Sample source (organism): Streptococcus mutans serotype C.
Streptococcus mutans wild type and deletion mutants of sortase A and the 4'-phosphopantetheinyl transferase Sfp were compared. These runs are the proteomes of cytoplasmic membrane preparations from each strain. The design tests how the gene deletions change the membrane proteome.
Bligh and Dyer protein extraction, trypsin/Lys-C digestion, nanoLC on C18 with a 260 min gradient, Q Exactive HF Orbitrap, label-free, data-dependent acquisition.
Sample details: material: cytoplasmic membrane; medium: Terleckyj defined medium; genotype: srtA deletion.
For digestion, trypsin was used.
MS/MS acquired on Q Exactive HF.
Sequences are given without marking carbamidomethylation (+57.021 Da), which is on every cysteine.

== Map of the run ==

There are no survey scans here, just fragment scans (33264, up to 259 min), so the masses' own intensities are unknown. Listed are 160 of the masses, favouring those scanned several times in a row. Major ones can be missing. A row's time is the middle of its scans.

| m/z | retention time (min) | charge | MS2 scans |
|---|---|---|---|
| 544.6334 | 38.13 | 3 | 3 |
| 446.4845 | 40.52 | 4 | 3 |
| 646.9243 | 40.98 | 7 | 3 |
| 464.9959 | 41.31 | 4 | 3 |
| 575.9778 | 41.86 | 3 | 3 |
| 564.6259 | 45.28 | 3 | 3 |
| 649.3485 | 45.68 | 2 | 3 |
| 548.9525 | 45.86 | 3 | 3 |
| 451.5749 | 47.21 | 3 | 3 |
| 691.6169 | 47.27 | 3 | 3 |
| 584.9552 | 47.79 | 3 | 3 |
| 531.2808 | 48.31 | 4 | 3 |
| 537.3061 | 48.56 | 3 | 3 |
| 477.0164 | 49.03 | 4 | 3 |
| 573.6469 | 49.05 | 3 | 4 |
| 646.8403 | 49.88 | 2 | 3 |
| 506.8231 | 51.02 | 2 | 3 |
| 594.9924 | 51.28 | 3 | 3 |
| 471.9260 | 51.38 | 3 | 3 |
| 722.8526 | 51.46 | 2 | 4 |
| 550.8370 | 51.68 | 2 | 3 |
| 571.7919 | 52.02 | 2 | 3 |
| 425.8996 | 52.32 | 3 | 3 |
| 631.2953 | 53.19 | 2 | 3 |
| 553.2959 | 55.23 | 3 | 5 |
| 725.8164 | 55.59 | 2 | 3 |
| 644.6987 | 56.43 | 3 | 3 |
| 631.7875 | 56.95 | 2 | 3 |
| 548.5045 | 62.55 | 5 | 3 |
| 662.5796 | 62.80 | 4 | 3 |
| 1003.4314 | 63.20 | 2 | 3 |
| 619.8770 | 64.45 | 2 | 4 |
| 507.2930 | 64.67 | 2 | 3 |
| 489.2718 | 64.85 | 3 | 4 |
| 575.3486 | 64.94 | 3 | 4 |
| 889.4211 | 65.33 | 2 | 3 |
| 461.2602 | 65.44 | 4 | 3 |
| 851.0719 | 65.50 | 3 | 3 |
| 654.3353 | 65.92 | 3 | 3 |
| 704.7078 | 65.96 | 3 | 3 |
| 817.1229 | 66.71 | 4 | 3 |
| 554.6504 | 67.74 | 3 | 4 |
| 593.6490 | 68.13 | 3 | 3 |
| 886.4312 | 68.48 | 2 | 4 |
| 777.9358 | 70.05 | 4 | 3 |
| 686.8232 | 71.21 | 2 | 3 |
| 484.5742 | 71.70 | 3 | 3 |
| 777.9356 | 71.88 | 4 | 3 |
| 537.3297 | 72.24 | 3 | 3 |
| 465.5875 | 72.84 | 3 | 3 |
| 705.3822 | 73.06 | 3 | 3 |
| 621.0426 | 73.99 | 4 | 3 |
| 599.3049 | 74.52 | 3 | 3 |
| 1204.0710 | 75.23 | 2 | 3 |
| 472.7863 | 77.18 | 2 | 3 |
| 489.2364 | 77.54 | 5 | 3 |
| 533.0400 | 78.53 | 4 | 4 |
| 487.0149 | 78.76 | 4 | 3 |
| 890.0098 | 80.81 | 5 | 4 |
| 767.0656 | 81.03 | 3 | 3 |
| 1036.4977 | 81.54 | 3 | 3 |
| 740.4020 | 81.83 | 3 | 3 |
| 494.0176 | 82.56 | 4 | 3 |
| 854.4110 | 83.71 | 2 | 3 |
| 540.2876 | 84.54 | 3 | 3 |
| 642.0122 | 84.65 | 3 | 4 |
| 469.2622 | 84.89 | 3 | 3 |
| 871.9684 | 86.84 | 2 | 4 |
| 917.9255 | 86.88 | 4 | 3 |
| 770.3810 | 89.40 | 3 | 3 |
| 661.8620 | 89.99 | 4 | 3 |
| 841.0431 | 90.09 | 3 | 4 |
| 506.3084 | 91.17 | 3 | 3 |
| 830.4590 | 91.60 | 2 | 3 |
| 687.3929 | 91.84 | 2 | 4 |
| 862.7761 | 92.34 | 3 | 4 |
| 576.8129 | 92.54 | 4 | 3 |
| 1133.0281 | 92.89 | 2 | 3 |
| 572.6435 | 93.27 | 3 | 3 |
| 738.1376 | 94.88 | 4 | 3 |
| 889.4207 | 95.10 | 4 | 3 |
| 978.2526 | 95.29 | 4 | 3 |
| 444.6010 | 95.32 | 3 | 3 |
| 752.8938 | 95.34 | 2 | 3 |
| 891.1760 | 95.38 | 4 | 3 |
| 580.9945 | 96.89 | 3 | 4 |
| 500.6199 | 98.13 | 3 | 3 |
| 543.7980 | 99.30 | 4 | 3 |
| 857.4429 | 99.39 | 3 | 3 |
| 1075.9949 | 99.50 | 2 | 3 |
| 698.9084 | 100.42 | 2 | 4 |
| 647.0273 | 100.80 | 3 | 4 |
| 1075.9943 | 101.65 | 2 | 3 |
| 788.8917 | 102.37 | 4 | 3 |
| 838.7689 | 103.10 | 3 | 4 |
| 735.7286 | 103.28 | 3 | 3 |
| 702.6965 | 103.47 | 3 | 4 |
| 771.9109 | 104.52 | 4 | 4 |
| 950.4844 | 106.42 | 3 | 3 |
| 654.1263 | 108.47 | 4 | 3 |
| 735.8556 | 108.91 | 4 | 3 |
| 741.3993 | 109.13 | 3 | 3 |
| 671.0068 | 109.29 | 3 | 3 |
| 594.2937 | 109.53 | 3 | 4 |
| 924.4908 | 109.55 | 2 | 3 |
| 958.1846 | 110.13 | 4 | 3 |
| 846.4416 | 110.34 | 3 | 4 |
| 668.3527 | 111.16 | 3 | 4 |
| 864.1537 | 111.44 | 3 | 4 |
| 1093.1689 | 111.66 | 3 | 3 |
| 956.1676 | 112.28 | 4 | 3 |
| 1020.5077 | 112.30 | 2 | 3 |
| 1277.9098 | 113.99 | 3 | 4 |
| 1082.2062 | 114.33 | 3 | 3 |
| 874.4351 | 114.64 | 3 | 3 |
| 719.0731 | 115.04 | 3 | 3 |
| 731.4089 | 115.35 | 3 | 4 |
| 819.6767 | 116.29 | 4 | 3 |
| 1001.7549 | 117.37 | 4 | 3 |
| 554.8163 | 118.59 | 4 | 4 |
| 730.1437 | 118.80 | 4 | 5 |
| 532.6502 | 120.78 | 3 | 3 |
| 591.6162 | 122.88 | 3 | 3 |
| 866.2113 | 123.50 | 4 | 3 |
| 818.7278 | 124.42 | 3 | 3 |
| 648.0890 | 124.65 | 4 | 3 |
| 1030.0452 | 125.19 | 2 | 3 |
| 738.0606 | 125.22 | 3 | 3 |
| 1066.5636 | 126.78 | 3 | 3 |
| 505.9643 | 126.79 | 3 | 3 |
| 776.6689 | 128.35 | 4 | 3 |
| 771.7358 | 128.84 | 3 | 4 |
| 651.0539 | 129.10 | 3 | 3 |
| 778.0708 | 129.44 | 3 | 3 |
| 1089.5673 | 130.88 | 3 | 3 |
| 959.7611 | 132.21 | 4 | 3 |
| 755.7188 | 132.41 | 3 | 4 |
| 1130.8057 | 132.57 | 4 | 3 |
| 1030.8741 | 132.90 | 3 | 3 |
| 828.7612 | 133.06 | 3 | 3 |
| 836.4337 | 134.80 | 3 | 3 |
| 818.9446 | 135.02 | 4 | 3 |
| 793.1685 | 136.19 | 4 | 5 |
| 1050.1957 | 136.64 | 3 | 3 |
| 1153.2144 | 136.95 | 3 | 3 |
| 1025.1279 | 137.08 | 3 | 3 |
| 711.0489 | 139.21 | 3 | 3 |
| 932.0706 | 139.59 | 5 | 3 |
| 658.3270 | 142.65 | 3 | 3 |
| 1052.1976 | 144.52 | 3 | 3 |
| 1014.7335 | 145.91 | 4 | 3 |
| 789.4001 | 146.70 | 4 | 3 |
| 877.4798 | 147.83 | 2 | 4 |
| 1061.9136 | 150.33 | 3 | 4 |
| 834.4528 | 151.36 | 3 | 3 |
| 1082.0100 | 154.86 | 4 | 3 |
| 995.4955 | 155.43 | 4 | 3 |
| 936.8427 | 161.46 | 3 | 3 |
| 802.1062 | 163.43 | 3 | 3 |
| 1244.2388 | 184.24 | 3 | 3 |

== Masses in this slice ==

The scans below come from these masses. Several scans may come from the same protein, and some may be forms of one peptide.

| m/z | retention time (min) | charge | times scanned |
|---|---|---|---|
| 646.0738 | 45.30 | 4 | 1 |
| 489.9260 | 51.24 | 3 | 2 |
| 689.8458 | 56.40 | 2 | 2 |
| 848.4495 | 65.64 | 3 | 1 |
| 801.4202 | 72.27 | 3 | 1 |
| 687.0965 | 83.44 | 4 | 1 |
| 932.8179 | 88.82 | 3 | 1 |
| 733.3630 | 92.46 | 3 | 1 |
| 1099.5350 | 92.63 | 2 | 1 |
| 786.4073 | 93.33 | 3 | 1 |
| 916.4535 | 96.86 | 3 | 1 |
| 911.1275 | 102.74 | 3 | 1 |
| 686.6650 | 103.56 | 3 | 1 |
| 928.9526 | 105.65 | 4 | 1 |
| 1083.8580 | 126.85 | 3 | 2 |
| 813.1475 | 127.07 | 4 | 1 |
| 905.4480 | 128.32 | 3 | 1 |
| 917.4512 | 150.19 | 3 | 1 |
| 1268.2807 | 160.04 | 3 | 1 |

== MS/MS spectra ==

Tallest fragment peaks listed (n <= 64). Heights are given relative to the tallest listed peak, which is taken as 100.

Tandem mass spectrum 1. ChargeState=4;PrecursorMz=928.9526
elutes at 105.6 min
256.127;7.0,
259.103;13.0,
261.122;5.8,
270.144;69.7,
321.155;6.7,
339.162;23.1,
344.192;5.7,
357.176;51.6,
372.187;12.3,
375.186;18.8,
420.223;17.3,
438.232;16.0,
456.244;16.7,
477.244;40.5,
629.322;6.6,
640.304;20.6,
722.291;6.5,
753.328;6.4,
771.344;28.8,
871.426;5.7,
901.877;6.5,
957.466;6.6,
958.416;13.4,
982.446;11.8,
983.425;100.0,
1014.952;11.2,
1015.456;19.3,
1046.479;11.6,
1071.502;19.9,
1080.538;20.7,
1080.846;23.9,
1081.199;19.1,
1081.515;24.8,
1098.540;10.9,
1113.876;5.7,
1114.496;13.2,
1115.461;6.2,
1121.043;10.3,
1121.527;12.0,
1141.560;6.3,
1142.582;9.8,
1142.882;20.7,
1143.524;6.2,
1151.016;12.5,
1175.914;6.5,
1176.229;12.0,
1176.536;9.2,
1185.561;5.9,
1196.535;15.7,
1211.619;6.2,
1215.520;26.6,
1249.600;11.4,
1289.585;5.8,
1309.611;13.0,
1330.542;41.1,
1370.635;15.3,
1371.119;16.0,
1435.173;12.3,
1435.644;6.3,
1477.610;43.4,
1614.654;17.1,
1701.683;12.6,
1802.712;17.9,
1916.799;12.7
Candidate: TSVSVGSNLKENQQVLLLTSHFDTMPDMYGWSK (prob. 0.99)
Source protein: Penicillin-binding protein PBP2X (pbp2x, A0AAX1K0V7)
Peaks accounted for:
* 259.103 = internal GSN
* 270.144 = b3-H2O
* 357.176 = b4-H2O
* 372.187 = internal KEN
* 375.186 = b4
* 420.223 = y3
* 456.244 = b5-H2O
* 477.244 = y4
* 640.304 = y5
* 753.328 = y6-H2O
* 771.344 = y6
* 901.877 = y15 2+
* 958.416 = y16 2+
* 983.425 = y8
* 1014.952 = y17 2+
* 1015.456 = y17 2+ iso1
* 1071.502 = y18 2+
* 1098.540 = b30 3+
* 1121.043 = y19 2+
* 1176.536 = y20-NH3 2+
* 1215.520 = y10
* 1330.542 = y11
* 1370.635 = y23 2+
* 1477.610 = y12
* 1614.654 = y13
* 1701.683 = y14

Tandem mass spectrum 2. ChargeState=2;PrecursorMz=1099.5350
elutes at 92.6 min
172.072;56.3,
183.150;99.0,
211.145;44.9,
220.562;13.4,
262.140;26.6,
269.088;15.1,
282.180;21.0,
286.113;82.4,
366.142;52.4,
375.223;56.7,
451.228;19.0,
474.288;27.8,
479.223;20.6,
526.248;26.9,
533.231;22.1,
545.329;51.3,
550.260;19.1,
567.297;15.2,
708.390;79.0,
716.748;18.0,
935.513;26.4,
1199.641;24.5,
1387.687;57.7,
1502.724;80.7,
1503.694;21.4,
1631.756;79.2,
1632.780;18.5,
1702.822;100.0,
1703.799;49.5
Candidate: NGNPIAEDSTTYNIYAVIDK (prob. 0.99)
Source protein: Penicillin-binding protein PBP2X (pbp2x, A0AAX1K0V7)
Peaks accounted for:
* 172.072 = b2
* 183.150 = internal PI-CO
* 211.145 = internal PI
* 262.140 = y2
* 269.088 = b3-NH3
* 282.180 = internal PIA
* 286.113 = b3
* 366.142 = b4-NH3
* 375.223 = y3
* 474.288 = y4
* 479.223 = b5-NH3
* 526.248 = internal PIAED
* 545.329 = y5
* 550.260 = b6-NH3
* 567.297 = b6
* 708.390 = y6
* 935.513 = y8
* 1199.641 = y10
* 1387.687 = y12
* 1502.724 = y13
* 1631.756 = y14
* 1702.822 = y15

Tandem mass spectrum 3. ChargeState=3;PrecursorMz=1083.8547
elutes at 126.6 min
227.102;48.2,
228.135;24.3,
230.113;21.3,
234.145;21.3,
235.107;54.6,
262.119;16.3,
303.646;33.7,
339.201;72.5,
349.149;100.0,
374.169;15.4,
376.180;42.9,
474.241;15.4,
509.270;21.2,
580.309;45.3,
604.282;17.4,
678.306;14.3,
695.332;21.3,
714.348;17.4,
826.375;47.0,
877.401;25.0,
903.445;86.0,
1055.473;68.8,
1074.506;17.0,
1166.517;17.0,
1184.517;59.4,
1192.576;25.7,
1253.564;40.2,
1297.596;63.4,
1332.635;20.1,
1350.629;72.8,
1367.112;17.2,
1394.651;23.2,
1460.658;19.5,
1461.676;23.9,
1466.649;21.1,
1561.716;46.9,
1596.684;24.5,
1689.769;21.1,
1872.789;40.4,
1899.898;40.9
Candidate: AQDGKDVYTTLSAPIQTYLETQMDAFQSK (prob. 0.99)
Source protein: Penicillin-binding protein PBP2X (pbp2x, A0AAX1K0V7)
Peaks accounted for:
* 230.113 = internal QT
* 234.145 = y2
* 339.201 = internal PIQ
* 509.270 = y4
* 580.309 = y5
* 678.306 = y6-NH3
* 695.332 = y6
* 714.348 = b7
* 826.375 = y7
* 877.401 = b8
* 1055.473 = y9
* 1166.517 = y10-H2O
* 1184.517 = y10
* 1192.576 = b11
* 1297.596 = y11
* 1332.635 = b13-H2O
* 1350.629 = b13
* 1460.658 = y12
* 1561.716 = y13
* 1689.769 = y14
* 1899.898 = y16

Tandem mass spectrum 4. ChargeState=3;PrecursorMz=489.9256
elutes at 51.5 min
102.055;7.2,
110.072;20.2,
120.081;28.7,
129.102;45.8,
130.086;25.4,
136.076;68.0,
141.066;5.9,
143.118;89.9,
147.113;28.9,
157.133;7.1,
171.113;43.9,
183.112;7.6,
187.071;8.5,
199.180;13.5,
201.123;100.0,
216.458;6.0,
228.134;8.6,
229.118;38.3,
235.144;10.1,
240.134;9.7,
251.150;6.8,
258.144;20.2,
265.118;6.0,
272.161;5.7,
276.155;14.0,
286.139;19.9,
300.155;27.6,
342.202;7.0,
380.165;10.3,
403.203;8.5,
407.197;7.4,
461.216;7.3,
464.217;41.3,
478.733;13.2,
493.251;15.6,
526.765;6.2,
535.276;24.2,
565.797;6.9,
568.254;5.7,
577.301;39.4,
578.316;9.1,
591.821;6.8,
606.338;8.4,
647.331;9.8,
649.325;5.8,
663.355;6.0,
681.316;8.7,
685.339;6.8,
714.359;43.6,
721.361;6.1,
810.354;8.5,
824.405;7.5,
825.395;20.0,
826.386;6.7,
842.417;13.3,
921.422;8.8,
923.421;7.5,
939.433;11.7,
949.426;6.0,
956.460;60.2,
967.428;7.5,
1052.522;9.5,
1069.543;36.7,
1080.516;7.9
Candidate: VADILNQHLGMEK (prob. 0.99)
Source protein: Penicillin-binding protein PBP2X (pbp2x, A0AAX1K0V7)
Peaks accounted for:
* 102.055 = imm. E
* 110.072 = imm. H
* 129.102 = y1-H2O
* 130.086 = y1-NH3
* 143.118 = a2
* 147.113 = y1
* 171.113 = b2
* 187.071 = internal AD
* 201.123 = internal DI-CO
* 228.134 = internal LN
* 229.118 = internal DI
* 251.150 = internal HL
* 258.144 = a3
* 276.155 = y2
* 286.139 = b3
* 300.155 = internal ADI
* 342.202 = internal DIL
* 380.165 = internal NQH
* 407.197 = y3
* 464.217 = y4
* 478.733 = y8 2+
* 493.251 = internal LNQH
* 526.765 = y9-NH3 2+
* 535.276 = y9 2+
* 577.301 = y5
* 591.821 = y10 2+
* 649.325 = y11 2+
* 714.359 = y6
* 824.405 = y7-H2O
* 825.395 = y7-NH3
* 842.417 = y7
* 939.433 = y8-NH3
* 956.460 = y8
* 1052.522 = y9-NH3
* 1069.543 = y9

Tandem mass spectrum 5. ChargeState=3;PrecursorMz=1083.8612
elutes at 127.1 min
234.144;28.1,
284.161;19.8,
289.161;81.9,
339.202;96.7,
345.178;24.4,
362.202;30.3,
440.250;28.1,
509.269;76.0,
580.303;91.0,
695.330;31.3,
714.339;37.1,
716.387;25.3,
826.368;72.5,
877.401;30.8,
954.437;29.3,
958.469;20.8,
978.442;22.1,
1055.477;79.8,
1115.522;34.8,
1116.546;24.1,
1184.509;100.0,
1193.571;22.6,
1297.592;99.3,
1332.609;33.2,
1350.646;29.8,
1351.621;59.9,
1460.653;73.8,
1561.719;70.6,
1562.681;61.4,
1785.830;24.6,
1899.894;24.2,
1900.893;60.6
The same precursor as scan 3. Recurring here: scan 3's y6, y7, y9, y10, y11, y12, y13 and y16.
Candidate: AQDGKDVYTTLSAPIQTYLETQMDAFQSK (prob. 0.99)
Source protein: Penicillin-binding protein PBP2X (pbp2x, A0AAX1K0V7)
Peaks accounted for:
* 234.144 = y2
* 339.202 = internal PIQ
* 345.178 = y3-NH3
* 362.202 = y3
* 440.250 = internal PIQT
* 509.269 = y4
* 580.303 = y5
* 695.330 = y6
* 714.339 = b7
* 826.368 = y7
* 877.401 = b8
* 954.437 = y8
* 978.442 = b9
* 1055.477 = y9
* 1184.509 = y10
* 1297.592 = y11
* 1350.646 = b13
* 1460.653 = y12
* 1561.719 = y13
* 1785.830 = y15-NH3
* 1899.894 = y16

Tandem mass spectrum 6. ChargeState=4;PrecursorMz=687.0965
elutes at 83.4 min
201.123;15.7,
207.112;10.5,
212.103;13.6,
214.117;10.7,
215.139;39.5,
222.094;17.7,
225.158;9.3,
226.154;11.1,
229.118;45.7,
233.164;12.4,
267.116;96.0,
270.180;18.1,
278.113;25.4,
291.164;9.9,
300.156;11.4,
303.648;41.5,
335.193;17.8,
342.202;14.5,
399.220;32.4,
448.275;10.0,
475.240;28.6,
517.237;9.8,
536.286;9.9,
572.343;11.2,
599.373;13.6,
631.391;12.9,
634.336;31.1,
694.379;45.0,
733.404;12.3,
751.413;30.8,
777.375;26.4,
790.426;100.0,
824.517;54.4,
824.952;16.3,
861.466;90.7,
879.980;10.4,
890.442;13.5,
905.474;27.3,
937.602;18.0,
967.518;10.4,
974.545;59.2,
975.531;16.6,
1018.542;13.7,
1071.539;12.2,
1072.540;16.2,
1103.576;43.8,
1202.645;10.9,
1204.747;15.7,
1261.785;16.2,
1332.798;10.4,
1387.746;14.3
Candidate: MYPN(deam)GTFASQFIGLAQIKENKDGSK (prob. 0.50); else MYPNGTFASQFIGLAQIKENKDGSK with an M+1 precursor (prob. 0.35)
Source protein: Penicillin-binding protein PBP2X (pbp2x, A0AAX1K0V7)
Peaks accounted for under the best match:
* 267.116 = a2
* 291.164 = y3
* 694.379 = y13 2+
* 777.375 = y7
* 879.980 = y16-NH3 2+
* 905.474 = y8
* 967.518 = y18 2+
* 1018.542 = y9
* 1387.746 = y13

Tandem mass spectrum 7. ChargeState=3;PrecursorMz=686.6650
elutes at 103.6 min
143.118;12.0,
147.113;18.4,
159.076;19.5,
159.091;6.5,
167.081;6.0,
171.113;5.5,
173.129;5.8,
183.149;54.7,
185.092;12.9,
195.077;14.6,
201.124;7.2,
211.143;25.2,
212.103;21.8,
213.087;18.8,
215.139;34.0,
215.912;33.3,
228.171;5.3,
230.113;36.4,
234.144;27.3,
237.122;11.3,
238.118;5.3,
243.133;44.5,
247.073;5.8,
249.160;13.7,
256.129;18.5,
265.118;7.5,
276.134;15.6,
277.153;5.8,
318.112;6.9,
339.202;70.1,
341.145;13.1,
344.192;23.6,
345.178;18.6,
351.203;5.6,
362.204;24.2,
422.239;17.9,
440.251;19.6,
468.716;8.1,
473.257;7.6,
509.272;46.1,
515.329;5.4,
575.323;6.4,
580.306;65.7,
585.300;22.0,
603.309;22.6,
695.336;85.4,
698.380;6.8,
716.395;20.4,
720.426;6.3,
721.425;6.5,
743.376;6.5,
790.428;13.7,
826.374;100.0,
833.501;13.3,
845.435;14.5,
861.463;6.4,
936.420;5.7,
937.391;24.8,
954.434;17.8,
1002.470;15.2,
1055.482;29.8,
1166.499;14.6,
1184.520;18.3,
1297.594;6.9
Against scan 3, this peptide measures about 1191.57 Da lighter. Recurring here: scan 3's y2, y4, y5, y6, y7, y9 and y10.
Candidate: SAPIQTYLETQMDAFQSK (prob. 0.99)
Source protein: Penicillin-binding protein PBP2X (pbp2x, A0AAX1K0V7)
Peaks accounted for:
* 147.113 = y1
* 159.076 = b2
* 183.149 = internal PI-CO
* 211.143 = internal PI
* 212.103 = internal QT-H2O
* 215.139 = internal LE-CO
* 230.113 = internal QT
* 234.144 = y2
* 237.122 = internal TY-CO
* 238.118 = b3-H2O
* 243.133 = internal LE
* 247.073 = internal MD
* 249.160 = internal YL-CO
* 256.129 = b3
* 265.118 = internal TY
* 276.134 = internal FQ
* 277.153 = internal YL
* 318.112 = internal MDA
* 339.202 = internal PIQ
* 344.192 = y3-H2O
* 345.178 = y3-NH3
* 351.203 = b4-H2O
* 362.204 = y3
* 440.251 = internal PIQT
* 468.716 = y8-H2O 2+
* 509.272 = y4
* 580.306 = y5
* 603.309 = internal PIQTY
* 695.336 = y6
* 716.395 = internal PIQTYL
* 743.376 = b7-H2O
* 826.374 = y7
* 936.420 = y8-H2O
* 954.434 = y8
* 1055.482 = y9
* 1184.520 = y10

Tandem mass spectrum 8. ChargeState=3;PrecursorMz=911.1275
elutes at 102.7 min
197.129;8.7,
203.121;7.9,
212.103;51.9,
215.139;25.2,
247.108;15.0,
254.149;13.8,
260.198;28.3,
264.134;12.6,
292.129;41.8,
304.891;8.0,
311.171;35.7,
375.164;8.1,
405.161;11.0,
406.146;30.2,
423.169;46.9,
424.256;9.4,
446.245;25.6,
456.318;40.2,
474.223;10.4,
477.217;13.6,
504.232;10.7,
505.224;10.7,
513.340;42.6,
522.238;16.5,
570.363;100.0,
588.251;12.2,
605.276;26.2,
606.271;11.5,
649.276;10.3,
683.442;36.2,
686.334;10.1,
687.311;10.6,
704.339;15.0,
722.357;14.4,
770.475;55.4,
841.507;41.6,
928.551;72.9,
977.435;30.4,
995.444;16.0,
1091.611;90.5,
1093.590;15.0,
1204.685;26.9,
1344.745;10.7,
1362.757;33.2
Candidate: QYMVTVGTDPNYGTLYSASLGGPVIK (prob. 0.99)
Source protein: Penicillin-binding protein PBP2X (pbp2x, A0AAX1K0V7)
Peaks accounted for:
* 197.129 = internal PV
* 212.103 = internal PN
* 215.139 = internal TL
* 254.149 = internal GPV
* 260.198 = y2
* 264.134 = a2
* 292.129 = b2
* 311.171 = internal GGPV
* 375.164 = internal PNY
* 405.161 = b3-H2O
* 406.146 = b3-NH3
* 423.169 = b3
* 456.318 = y4
* 504.232 = b4-H2O
* 513.340 = y5
* 522.238 = b4
* 570.363 = y6
* 605.276 = b5-H2O
* 606.271 = b5-NH3
* 683.442 = y7
* 704.339 = b6-H2O
* 722.357 = b6
* 770.475 = y8
* 841.507 = y9
* 928.551 = y10
* 977.435 = b9-H2O
* 995.444 = b9
* 1091.611 = y11
* 1204.685 = y12
* 1344.745 = y14-H2O
* 1362.757 = y14

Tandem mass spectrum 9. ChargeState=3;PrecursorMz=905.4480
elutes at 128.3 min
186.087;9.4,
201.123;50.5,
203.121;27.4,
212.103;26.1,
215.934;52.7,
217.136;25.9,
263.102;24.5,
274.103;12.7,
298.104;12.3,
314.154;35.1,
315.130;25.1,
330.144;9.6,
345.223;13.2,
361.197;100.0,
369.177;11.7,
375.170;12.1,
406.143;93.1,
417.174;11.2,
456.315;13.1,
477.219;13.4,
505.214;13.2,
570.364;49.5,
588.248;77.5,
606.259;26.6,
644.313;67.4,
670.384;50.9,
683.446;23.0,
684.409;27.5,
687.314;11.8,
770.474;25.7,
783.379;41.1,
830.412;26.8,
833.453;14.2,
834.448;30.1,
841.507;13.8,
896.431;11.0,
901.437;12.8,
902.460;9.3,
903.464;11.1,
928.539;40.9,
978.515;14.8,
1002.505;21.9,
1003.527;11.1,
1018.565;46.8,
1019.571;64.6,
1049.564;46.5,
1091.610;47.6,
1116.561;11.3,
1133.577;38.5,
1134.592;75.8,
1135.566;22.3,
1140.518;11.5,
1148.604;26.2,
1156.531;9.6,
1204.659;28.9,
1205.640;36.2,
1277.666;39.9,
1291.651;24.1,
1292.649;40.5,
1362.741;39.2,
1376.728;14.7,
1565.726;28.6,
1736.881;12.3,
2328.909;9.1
Against scan 8, this peptide measures about 17.04 Da lighter. Recurring here: scan 8's y4, y6, y7, y8, y9, y10, y11 and y14.
Candidate: (pyro)-QYMVTVGTDPNYGTLYSASLGGPVIK (prob. 0.90)
Source protein: Penicillin-binding protein PBP2X (pbp2x, A0AAX1K0V7)
Peaks accounted for:
* 212.103 = internal GGP
* 274.103 = internal GTD
* 406.143 = b3
* 456.315 = y4
* 477.219 = a4
* 505.214 = b4
* 570.364 = y6
* 588.248 = b5-H2O
* 606.259 = b5
* 683.446 = y7
* 687.314 = b6-H2O
* 770.474 = y8
* 841.507 = y9
* 928.539 = y10
* 1091.610 = y11
* 1362.741 = y14

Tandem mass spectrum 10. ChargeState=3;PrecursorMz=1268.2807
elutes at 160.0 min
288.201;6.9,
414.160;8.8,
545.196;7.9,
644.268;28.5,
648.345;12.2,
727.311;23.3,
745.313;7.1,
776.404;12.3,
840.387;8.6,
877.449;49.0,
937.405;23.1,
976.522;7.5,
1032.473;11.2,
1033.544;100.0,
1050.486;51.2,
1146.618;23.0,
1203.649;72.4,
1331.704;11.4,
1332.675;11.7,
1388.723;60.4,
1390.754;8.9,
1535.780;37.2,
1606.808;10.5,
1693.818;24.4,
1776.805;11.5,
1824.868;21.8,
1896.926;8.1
Candidate: FGMGSEASGLLPSDNMVTIAMSAFGQGIGVTQTQMLR (prob. 0.90)
Source protein: Penicillin-binding protein PBP2X (pbp2x, A0AAX1K0V7)
Peaks accounted for:
* 288.201 = y2
* 414.160 = internal PSDN
* 545.196 = internal PSDNM
* 644.268 = internal PSDNMV
* 648.345 = y5
* 776.404 = y6
* 877.449 = y7
* 937.405 = b10
* 976.522 = y8
* 1032.473 = b11-H2O
* 1033.544 = y9
* 1050.486 = b11
* 1146.618 = y10
* 1203.649 = y11
* 1331.704 = y12
* 1388.723 = y13
* 1535.780 = y14
* 1606.808 = y15
* 1776.805 = b18-H2O

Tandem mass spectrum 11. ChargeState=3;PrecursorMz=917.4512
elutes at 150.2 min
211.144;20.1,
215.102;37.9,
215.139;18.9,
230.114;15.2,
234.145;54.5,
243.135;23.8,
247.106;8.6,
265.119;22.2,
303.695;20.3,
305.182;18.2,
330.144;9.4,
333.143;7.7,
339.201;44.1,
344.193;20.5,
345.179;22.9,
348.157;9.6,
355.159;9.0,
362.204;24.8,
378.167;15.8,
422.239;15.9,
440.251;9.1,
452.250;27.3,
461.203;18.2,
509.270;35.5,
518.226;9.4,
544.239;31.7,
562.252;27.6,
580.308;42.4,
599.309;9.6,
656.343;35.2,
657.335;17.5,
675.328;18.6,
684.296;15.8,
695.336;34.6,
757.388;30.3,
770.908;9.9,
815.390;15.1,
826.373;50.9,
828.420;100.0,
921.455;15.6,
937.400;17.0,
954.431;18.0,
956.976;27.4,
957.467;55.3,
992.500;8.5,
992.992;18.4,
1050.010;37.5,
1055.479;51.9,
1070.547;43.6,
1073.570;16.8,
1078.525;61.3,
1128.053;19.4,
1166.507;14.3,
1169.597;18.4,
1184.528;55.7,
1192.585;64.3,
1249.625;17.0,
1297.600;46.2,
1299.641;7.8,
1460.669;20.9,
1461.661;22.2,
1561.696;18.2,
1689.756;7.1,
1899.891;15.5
Relative to scan 3, this peptide measures about 499.21 Da lighter. The peaks in common include scan 3's y7, y9, y10, y11, y12, y13, y14 and y16.
Candidate: DVYTTLSAPIQTYLETQMDAFQSK (prob. 0.90)
Source protein: Penicillin-binding protein PBP2X (pbp2x, A0AAX1K0V7)
Peaks accounted for:
* 211.144 = internal PI
* 215.102 = b2
* 215.139 = internal TL
* 230.114 = internal QT
* 234.145 = y2
* 243.135 = internal LE
* 247.106 = internal YT-H2O
* 265.119 = internal YT
* 339.201 = internal PIQ
* 344.193 = y3-H2O
* 345.179 = y3-NH3
* 362.204 = y3
* 378.167 = b3
* 440.251 = internal PIQT
* 461.203 = b4-H2O
* 509.270 = y4
* 562.252 = b5-H2O
* 580.308 = y5
* 675.328 = b6-H2O
* 695.336 = y6
* 826.373 = y7
* 937.400 = y8-NH3
* 954.431 = y8
* 1055.479 = y9
* 1128.053 = y20-NH3 2+
* 1166.507 = y10-H2O
* 1184.528 = y10
* 1297.600 = y11
* 1460.669 = y12
* 1461.661 = y12 iso1
* 1561.696 = y13
* 1689.756 = y14
* 1899.891 = y16

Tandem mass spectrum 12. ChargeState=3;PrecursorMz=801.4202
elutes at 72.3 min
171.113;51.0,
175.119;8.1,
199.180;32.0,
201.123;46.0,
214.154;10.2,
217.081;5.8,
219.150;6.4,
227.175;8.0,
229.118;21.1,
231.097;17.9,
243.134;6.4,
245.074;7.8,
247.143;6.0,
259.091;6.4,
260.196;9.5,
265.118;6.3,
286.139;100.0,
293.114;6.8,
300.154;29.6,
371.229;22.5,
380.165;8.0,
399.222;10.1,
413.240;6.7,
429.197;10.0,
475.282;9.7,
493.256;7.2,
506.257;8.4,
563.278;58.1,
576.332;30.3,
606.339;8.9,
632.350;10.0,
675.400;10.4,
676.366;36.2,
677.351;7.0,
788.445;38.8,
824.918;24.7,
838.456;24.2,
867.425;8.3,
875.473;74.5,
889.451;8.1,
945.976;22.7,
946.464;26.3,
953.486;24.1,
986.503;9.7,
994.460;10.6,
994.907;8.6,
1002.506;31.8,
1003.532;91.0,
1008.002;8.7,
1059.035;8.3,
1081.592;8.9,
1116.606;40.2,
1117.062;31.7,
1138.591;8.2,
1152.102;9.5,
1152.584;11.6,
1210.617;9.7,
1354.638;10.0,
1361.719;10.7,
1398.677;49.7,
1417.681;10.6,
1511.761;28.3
Relative to scan 4, this peptide measures about 934.48 Da heavier. Shared peaks include that scan's b2 and b3. Moved by the same mass, divided by the ion's charge: that scan's y1 to 1081.592 (y9 here), y2 to 1210.617 (y10 here), y4 to 1398.677 (y12 here), y5 to 1511.761 (y13 here), y8 2+ to 945.976 (y16 2+ here).
Candidate: VADILNQHLGMEKDYVTSQLK (prob. 0.99)
Source protein: Penicillin-binding protein PBP2X (pbp2x, A0AAX1K0V7)
Peaks accounted for:
* 171.113 = b2
* 260.196 = y2
* 286.139 = b3
* 300.154 = internal ADI
* 371.229 = y3-NH3
* 380.165 = internal NQH
* 399.222 = b4
* 413.240 = internal ADIL
* 475.282 = y4
* 506.257 = internal KDYV
* 576.332 = y5
* 675.400 = y6
* 824.918 = y14 2+
* 838.456 = y7
* 945.976 = y16 2+
* 953.486 = y8
* 1002.506 = y17 2+
* 1008.002 = b18 2+
* 1059.035 = y18 2+
* 1081.592 = y9
* 1152.102 = y20 2+
* 1210.617 = y10
* 1398.677 = y12
* 1511.761 = y13
Apparently also in the isolation window: ANGDELQSGVNMLVR/2 at m/z 801.90, with y1 175.119, y5 632.350, y7 788.445, y8 875.473, y9 1003.532

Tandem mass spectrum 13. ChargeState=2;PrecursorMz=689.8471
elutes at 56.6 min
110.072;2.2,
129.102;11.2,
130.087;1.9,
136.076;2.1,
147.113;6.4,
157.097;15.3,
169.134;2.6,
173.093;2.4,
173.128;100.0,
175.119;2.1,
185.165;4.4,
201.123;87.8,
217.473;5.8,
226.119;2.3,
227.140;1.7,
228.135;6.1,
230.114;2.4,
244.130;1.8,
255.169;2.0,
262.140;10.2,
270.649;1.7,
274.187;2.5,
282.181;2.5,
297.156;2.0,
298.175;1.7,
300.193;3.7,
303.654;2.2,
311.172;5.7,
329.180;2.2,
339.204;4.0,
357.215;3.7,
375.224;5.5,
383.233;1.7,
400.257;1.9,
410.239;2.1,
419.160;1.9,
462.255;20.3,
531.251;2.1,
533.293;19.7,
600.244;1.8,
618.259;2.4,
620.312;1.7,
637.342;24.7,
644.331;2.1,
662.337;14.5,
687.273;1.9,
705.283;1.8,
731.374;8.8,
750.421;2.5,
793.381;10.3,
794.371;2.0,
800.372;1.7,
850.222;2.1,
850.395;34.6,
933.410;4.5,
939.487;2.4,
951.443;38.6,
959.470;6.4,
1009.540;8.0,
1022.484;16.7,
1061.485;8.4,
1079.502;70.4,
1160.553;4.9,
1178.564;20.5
Candidate: SLVGATGMEASLDK (prob. 0.99)
Source protein: Penicillin-binding protein PBP2X (pbp2x, A0AAX1K0V7)
Peaks accounted for:
* 129.102 = y1-H2O
* 130.087 = y1-NH3
* 147.113 = y1
* 157.097 = internal VG
* 173.093 = internal AT
* 173.128 = a2
* 201.123 = b2
* 228.135 = internal VGA
* 230.114 = internal GAT
* 244.130 = y2-H2O
* 262.140 = y2
* 282.181 = b3-H2O
* 300.193 = b3
* 329.180 = internal VGAT
* 339.204 = b4-H2O
* 357.215 = b4
* 375.224 = y3
* 410.239 = b5-H2O
* 419.160 = internal TGME
* 462.255 = y4
* 531.251 = y11-H2O 2+
* 533.293 = y5
* 644.331 = y6-H2O
* 662.337 = y6
* 793.381 = y7
* 850.395 = y8
* 951.443 = y9
* 1022.484 = y10
* 1061.485 = y11-H2O
* 1079.502 = y11
* 1160.553 = y12-H2O
* 1178.564 = y12

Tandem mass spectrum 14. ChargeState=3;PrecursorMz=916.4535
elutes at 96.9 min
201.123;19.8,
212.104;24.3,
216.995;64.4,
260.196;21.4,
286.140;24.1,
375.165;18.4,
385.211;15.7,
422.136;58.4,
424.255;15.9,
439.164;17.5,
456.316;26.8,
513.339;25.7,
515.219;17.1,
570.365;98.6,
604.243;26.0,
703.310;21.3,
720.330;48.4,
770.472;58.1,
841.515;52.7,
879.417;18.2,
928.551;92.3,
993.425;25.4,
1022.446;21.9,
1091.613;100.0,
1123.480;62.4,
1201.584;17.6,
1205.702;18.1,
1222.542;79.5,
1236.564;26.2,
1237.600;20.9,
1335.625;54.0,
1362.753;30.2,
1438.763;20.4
Against scan 8, this peptide measures about 15.98 Da heavier. Recurring here: that scan's y4, y5, y6, y8, y9, y10, y11 and y14.
Candidate: QYM(ox)VTVGTDPNYGTLYSASLGGPVIK (prob. 0.90)
Source protein: Penicillin-binding protein PBP2X (pbp2x, A0AAX1K0V7)
Peaks accounted for:
* 201.123 = internal VT
* 212.104 = internal PN
* 260.196 = y2
* 375.165 = b3-CH4SO
* 422.136 = b3-NH3
* 439.164 = b3
* 456.316 = y4
* 513.339 = y5
* 570.365 = y6
* 720.330 = b6-H2O
* 770.472 = y8
* 841.515 = y9
* 928.551 = y10
* 993.425 = b9-H2O
* 1091.613 = y11
* 1222.542 = b11
* 1362.753 = y14

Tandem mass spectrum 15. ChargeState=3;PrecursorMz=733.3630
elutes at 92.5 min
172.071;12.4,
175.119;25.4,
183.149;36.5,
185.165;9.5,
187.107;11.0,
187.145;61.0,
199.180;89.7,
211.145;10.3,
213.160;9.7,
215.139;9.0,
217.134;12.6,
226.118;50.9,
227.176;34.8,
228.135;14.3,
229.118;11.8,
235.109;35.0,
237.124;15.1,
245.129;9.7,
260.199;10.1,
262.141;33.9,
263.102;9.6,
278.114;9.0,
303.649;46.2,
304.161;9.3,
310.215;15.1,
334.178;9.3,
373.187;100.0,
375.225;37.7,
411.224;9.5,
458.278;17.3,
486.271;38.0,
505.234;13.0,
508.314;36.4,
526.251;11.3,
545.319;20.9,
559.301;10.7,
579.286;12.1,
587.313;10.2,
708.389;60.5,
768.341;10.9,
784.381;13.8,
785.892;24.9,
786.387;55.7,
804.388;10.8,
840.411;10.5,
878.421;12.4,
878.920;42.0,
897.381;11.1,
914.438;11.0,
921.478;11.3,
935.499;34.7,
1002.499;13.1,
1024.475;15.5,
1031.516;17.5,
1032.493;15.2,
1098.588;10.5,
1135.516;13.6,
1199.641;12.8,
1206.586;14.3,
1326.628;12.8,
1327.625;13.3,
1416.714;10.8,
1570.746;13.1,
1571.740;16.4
Same neutral mass as scan 2, in a different charge state and at about the same time. Shared peaks include scan 2's b2, y2, y3, y5, y6 and y10.
Candidate: NGNPIAEDSTTYNIYAVIDK (prob. 0.90)
Source protein: Penicillin-binding protein PBP2X (pbp2x, A0AAX1K0V7)
Peaks accounted for:
* 172.071 = b2
* 262.141 = y2
* 375.225 = y3
* 545.319 = y5
* 708.389 = y6
* 1098.588 = y9
* 1199.641 = y10

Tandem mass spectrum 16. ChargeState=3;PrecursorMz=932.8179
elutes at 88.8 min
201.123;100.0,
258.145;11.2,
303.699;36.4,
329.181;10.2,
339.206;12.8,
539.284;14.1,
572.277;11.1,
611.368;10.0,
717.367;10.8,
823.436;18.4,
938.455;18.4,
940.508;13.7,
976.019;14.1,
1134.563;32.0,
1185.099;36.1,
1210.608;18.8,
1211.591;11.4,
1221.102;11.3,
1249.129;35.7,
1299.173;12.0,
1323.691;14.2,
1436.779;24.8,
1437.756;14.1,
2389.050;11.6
Candidate: SLVGATGMEASLDKILSGKDGQVTYQK (prob. 0.99)
Source protein: Penicillin-binding protein PBP2X (pbp2x, A0AAX1K0V7)
Peaks accounted for:
* 201.123 = b2
* 258.145 = y2-NH3
* 329.181 = internal QVT
* 339.206 = b4-H2O
* 539.284 = y4
* 717.367 = b8
* 823.436 = y7
* 938.455 = y8
* 940.508 = y17 2+
* 976.019 = y18 2+
* 1134.563 = y21 2+
* 1185.099 = y22 2+
* 1210.608 = y11
* 1249.129 = y24 2+
* 1323.691 = y12
* 1436.779 = y13

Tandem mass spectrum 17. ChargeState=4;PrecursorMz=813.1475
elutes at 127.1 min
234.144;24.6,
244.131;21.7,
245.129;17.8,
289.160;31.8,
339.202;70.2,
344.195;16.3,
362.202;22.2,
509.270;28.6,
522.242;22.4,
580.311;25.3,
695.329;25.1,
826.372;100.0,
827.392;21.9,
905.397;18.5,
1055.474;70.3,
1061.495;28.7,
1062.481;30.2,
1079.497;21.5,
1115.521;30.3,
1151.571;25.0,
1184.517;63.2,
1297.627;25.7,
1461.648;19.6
The same neutral mass as scan 5, at another charge and at about the same time. Shared peaks include scan 5's y2, y3, y4, y5, y6, y7, y9 and y10.
Candidate: AQDGKDVYTTLSAPIQTYLETQMDAFQSK (prob. 0.90)
Source protein: Penicillin-binding protein PBP2X (pbp2x, A0AAX1K0V7)
Peaks accounted for:
* 234.144 = y2
* 339.202 = internal PIQ
* 344.195 = y3-H2O
* 362.202 = y3
* 509.270 = y4
* 580.311 = y5
* 695.329 = y6
* 826.372 = y7
* 1055.474 = y9
* 1061.495 = b10-H2O
* 1062.481 = b10-NH3
* 1079.497 = b10
* 1184.517 = y10

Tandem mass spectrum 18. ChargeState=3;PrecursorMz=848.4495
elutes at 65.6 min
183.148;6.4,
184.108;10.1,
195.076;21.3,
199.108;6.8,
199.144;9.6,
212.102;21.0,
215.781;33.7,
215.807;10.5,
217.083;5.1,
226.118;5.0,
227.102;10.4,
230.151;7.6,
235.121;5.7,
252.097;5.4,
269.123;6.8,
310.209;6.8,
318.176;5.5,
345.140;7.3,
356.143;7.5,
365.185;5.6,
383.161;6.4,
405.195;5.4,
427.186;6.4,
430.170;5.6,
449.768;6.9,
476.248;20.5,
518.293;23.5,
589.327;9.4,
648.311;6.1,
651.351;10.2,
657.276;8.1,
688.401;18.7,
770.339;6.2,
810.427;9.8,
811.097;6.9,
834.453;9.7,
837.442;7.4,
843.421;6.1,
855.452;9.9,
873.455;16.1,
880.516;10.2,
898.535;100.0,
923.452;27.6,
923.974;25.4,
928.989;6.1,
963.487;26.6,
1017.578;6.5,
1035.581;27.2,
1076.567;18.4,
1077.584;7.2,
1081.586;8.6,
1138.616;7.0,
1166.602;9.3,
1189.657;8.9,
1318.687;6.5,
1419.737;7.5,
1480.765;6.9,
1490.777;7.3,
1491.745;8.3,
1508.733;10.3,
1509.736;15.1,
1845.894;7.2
Candidate: NPGNTADDLRQNLVHPIVLGTGNK (prob. 0.90)
Source protein: Penicillin-binding protein PBP2X (pbp2x, A0AAX1K0V7)
Peaks accounted for:
* 184.108 = a2
* 195.076 = b2-NH3
* 212.102 = b2
* 252.097 = b3-NH3
* 269.123 = b3
* 310.209 = internal PIV
* 318.176 = y3
* 383.161 = b4
* 449.768 = y9 2+
* 476.248 = y5
* 518.293 = y10 2+
* 589.327 = y6
* 688.401 = y7
* 810.427 = y23 3+
* 880.516 = y9-H2O
* 898.535 = y9
* 1017.578 = y10-H2O
* 1035.581 = y10
* 1166.602 = y22 2+
* 1491.745 = b14-NH3
* 1508.733 = b14
* 1509.736 = b14 iso1
Apparently also in the isolation window: VVTKESQTVETDQTPEEATEIIETSKIEEK/4 at m/z 848.68, with b2 199.144, y3 405.195, y7 834.453, y8 963.487, y10 1189.657, y13 1490.777

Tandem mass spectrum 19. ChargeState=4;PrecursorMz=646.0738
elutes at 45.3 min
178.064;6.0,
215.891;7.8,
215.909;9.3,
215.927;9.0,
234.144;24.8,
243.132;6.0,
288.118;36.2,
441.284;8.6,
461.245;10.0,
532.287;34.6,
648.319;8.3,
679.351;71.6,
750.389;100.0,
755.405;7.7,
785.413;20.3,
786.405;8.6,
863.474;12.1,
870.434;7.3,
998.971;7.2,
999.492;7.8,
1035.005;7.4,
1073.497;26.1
Candidate: TGEILATSQRPSFNSDTKEGLDSK (prob. 0.60); else something unlisted (prob. 0.40)
Source protein: Penicillin-binding protein PBP2X (pbp2x, A0AAX1K0V7), if the peptide is right
Peaks accounted for:
* 234.144 = y2
* 288.118 = b3
* 648.319 = y6
* 755.405 = b8-H2O
* 786.405 = b15-H2O 2+
* 998.971 = y18 2+

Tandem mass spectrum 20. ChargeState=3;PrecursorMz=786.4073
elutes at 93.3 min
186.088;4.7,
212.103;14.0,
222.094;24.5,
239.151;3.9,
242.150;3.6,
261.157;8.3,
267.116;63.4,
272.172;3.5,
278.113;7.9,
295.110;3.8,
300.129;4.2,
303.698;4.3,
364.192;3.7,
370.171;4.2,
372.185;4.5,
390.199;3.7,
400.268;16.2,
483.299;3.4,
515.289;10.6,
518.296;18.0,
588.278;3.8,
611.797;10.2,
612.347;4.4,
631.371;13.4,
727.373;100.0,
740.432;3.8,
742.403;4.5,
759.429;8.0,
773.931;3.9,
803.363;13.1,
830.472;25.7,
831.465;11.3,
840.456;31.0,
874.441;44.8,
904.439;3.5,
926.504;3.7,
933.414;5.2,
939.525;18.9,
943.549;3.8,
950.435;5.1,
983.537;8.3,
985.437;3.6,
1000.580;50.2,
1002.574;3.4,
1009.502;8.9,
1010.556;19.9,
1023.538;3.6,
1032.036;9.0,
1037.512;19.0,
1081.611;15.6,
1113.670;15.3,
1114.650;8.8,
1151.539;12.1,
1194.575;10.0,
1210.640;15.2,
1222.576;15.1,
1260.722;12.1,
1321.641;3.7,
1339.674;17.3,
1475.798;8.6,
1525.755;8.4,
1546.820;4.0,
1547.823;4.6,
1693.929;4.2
Candidate: MYPNGTFASQFIGLAQIKENK (prob. 0.99)
Source protein: Penicillin-binding protein PBP2X (pbp2x, A0AAX1K0V7)
Peaks accounted for:
* 242.150 = internal GLA
* 261.157 = y2
* 267.116 = a2
* 295.110 = b2
* 370.171 = internal PNGT
* 372.185 = y3-H2O
* 390.199 = y3
* 518.296 = y4
* 588.278 = internal PNGTFA
* 631.371 = y5
* 742.403 = y6-NH3
* 759.429 = y6
* 773.931 = y14 2+
* 830.472 = y7
* 926.504 = y17 2+
* 943.549 = y8
* 983.537 = y18 2+
* 1000.580 = y9
* 1023.538 = y19-NH3 2+
* 1032.036 = y19 2+
* 1113.670 = y10
* 1260.722 = y11
* 1475.798 = y13
* 1693.929 = y15
Apparently also in the isolation window: VRLQDDFYNAVNGQWEEAAVIPDDKPR/4 at m/z 787.14, with y2 272.172, y3 400.268, y4 515.289, b5 612.347, b6 727.373, y7 840.456, b7 874.441, y8 939.525, y9 1010.556, b9 1151.539, y11 1210.640, b10 1222.576, y13 1525.755

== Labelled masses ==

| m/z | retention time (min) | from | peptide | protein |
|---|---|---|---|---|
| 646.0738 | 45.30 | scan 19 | TGEILATSQRPSFNSDTKEGLDSK (uncertain) | pbp2x, if the peptide is right |
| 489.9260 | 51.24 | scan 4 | VADILNQHLGMEK | pbp2x |
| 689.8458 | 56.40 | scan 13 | SLVGATGMEASLDK | pbp2x |
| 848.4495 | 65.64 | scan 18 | NPGNTADDLRQNLVHPIVLGTGNK | pbp2x |
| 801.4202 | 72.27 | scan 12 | VADILNQHLGMEKDYVTSQLK | pbp2x |
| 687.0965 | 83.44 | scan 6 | MYPN(deam)GTFASQFIGLAQIKENKDGSK (uncertain) | pbp2x |
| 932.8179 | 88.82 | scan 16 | SLVGATGMEASLDKILSGKDGQVTYQK | pbp2x |
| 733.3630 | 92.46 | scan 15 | NGNPIAEDSTTYNIYAVIDK | pbp2x |
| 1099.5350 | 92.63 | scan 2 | NGNPIAEDSTTYNIYAVIDK | pbp2x |
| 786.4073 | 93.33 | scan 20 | MYPNGTFASQFIGLAQIKENK | pbp2x |
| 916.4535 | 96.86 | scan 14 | QYM(ox)VTVGTDPNYGTLYSASLGGPVIK | pbp2x |
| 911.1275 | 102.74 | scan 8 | QYMVTVGTDPNYGTLYSASLGGPVIK | pbp2x |
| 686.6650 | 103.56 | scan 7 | SAPIQTYLETQMDAFQSK | pbp2x |
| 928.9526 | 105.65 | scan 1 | TSVSVGSNLKENQQVLLLTSHFDTMPDMYGWSK | pbp2x |
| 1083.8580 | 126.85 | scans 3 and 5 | AQDGKDVYTTLSAPIQTYLETQMDAFQSK | pbp2x |
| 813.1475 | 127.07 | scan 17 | AQDGKDVYTTLSAPIQTYLETQMDAFQSK | pbp2x |
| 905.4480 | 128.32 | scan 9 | (pyro)-QYMVTVGTDPNYGTLYSASLGGPVIK | pbp2x |
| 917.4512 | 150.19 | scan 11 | DVYTTLSAPIQTYLETQMDAFQSK | pbp2x |
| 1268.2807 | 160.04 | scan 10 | FGMGSEASGLLPSDNMVTIAMSAFGQGIGVTQTQMLR | pbp2x |

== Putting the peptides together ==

- Scans 1, 2, 3, 4, 5, 6, 7, 8, 9, 10, 11, 12, 13, 14, 15, 16, 17, 18 and 20: 14 peptides of Penicillin-binding protein PBP2X (pbp2x, A0AAX1K0V7). These scans cover residues 84-103, 123-143, 188-239, 256-284, 429-465, 515-540, 643-666 and 670-702 of its 749 residues. Scan 19 may belong here too.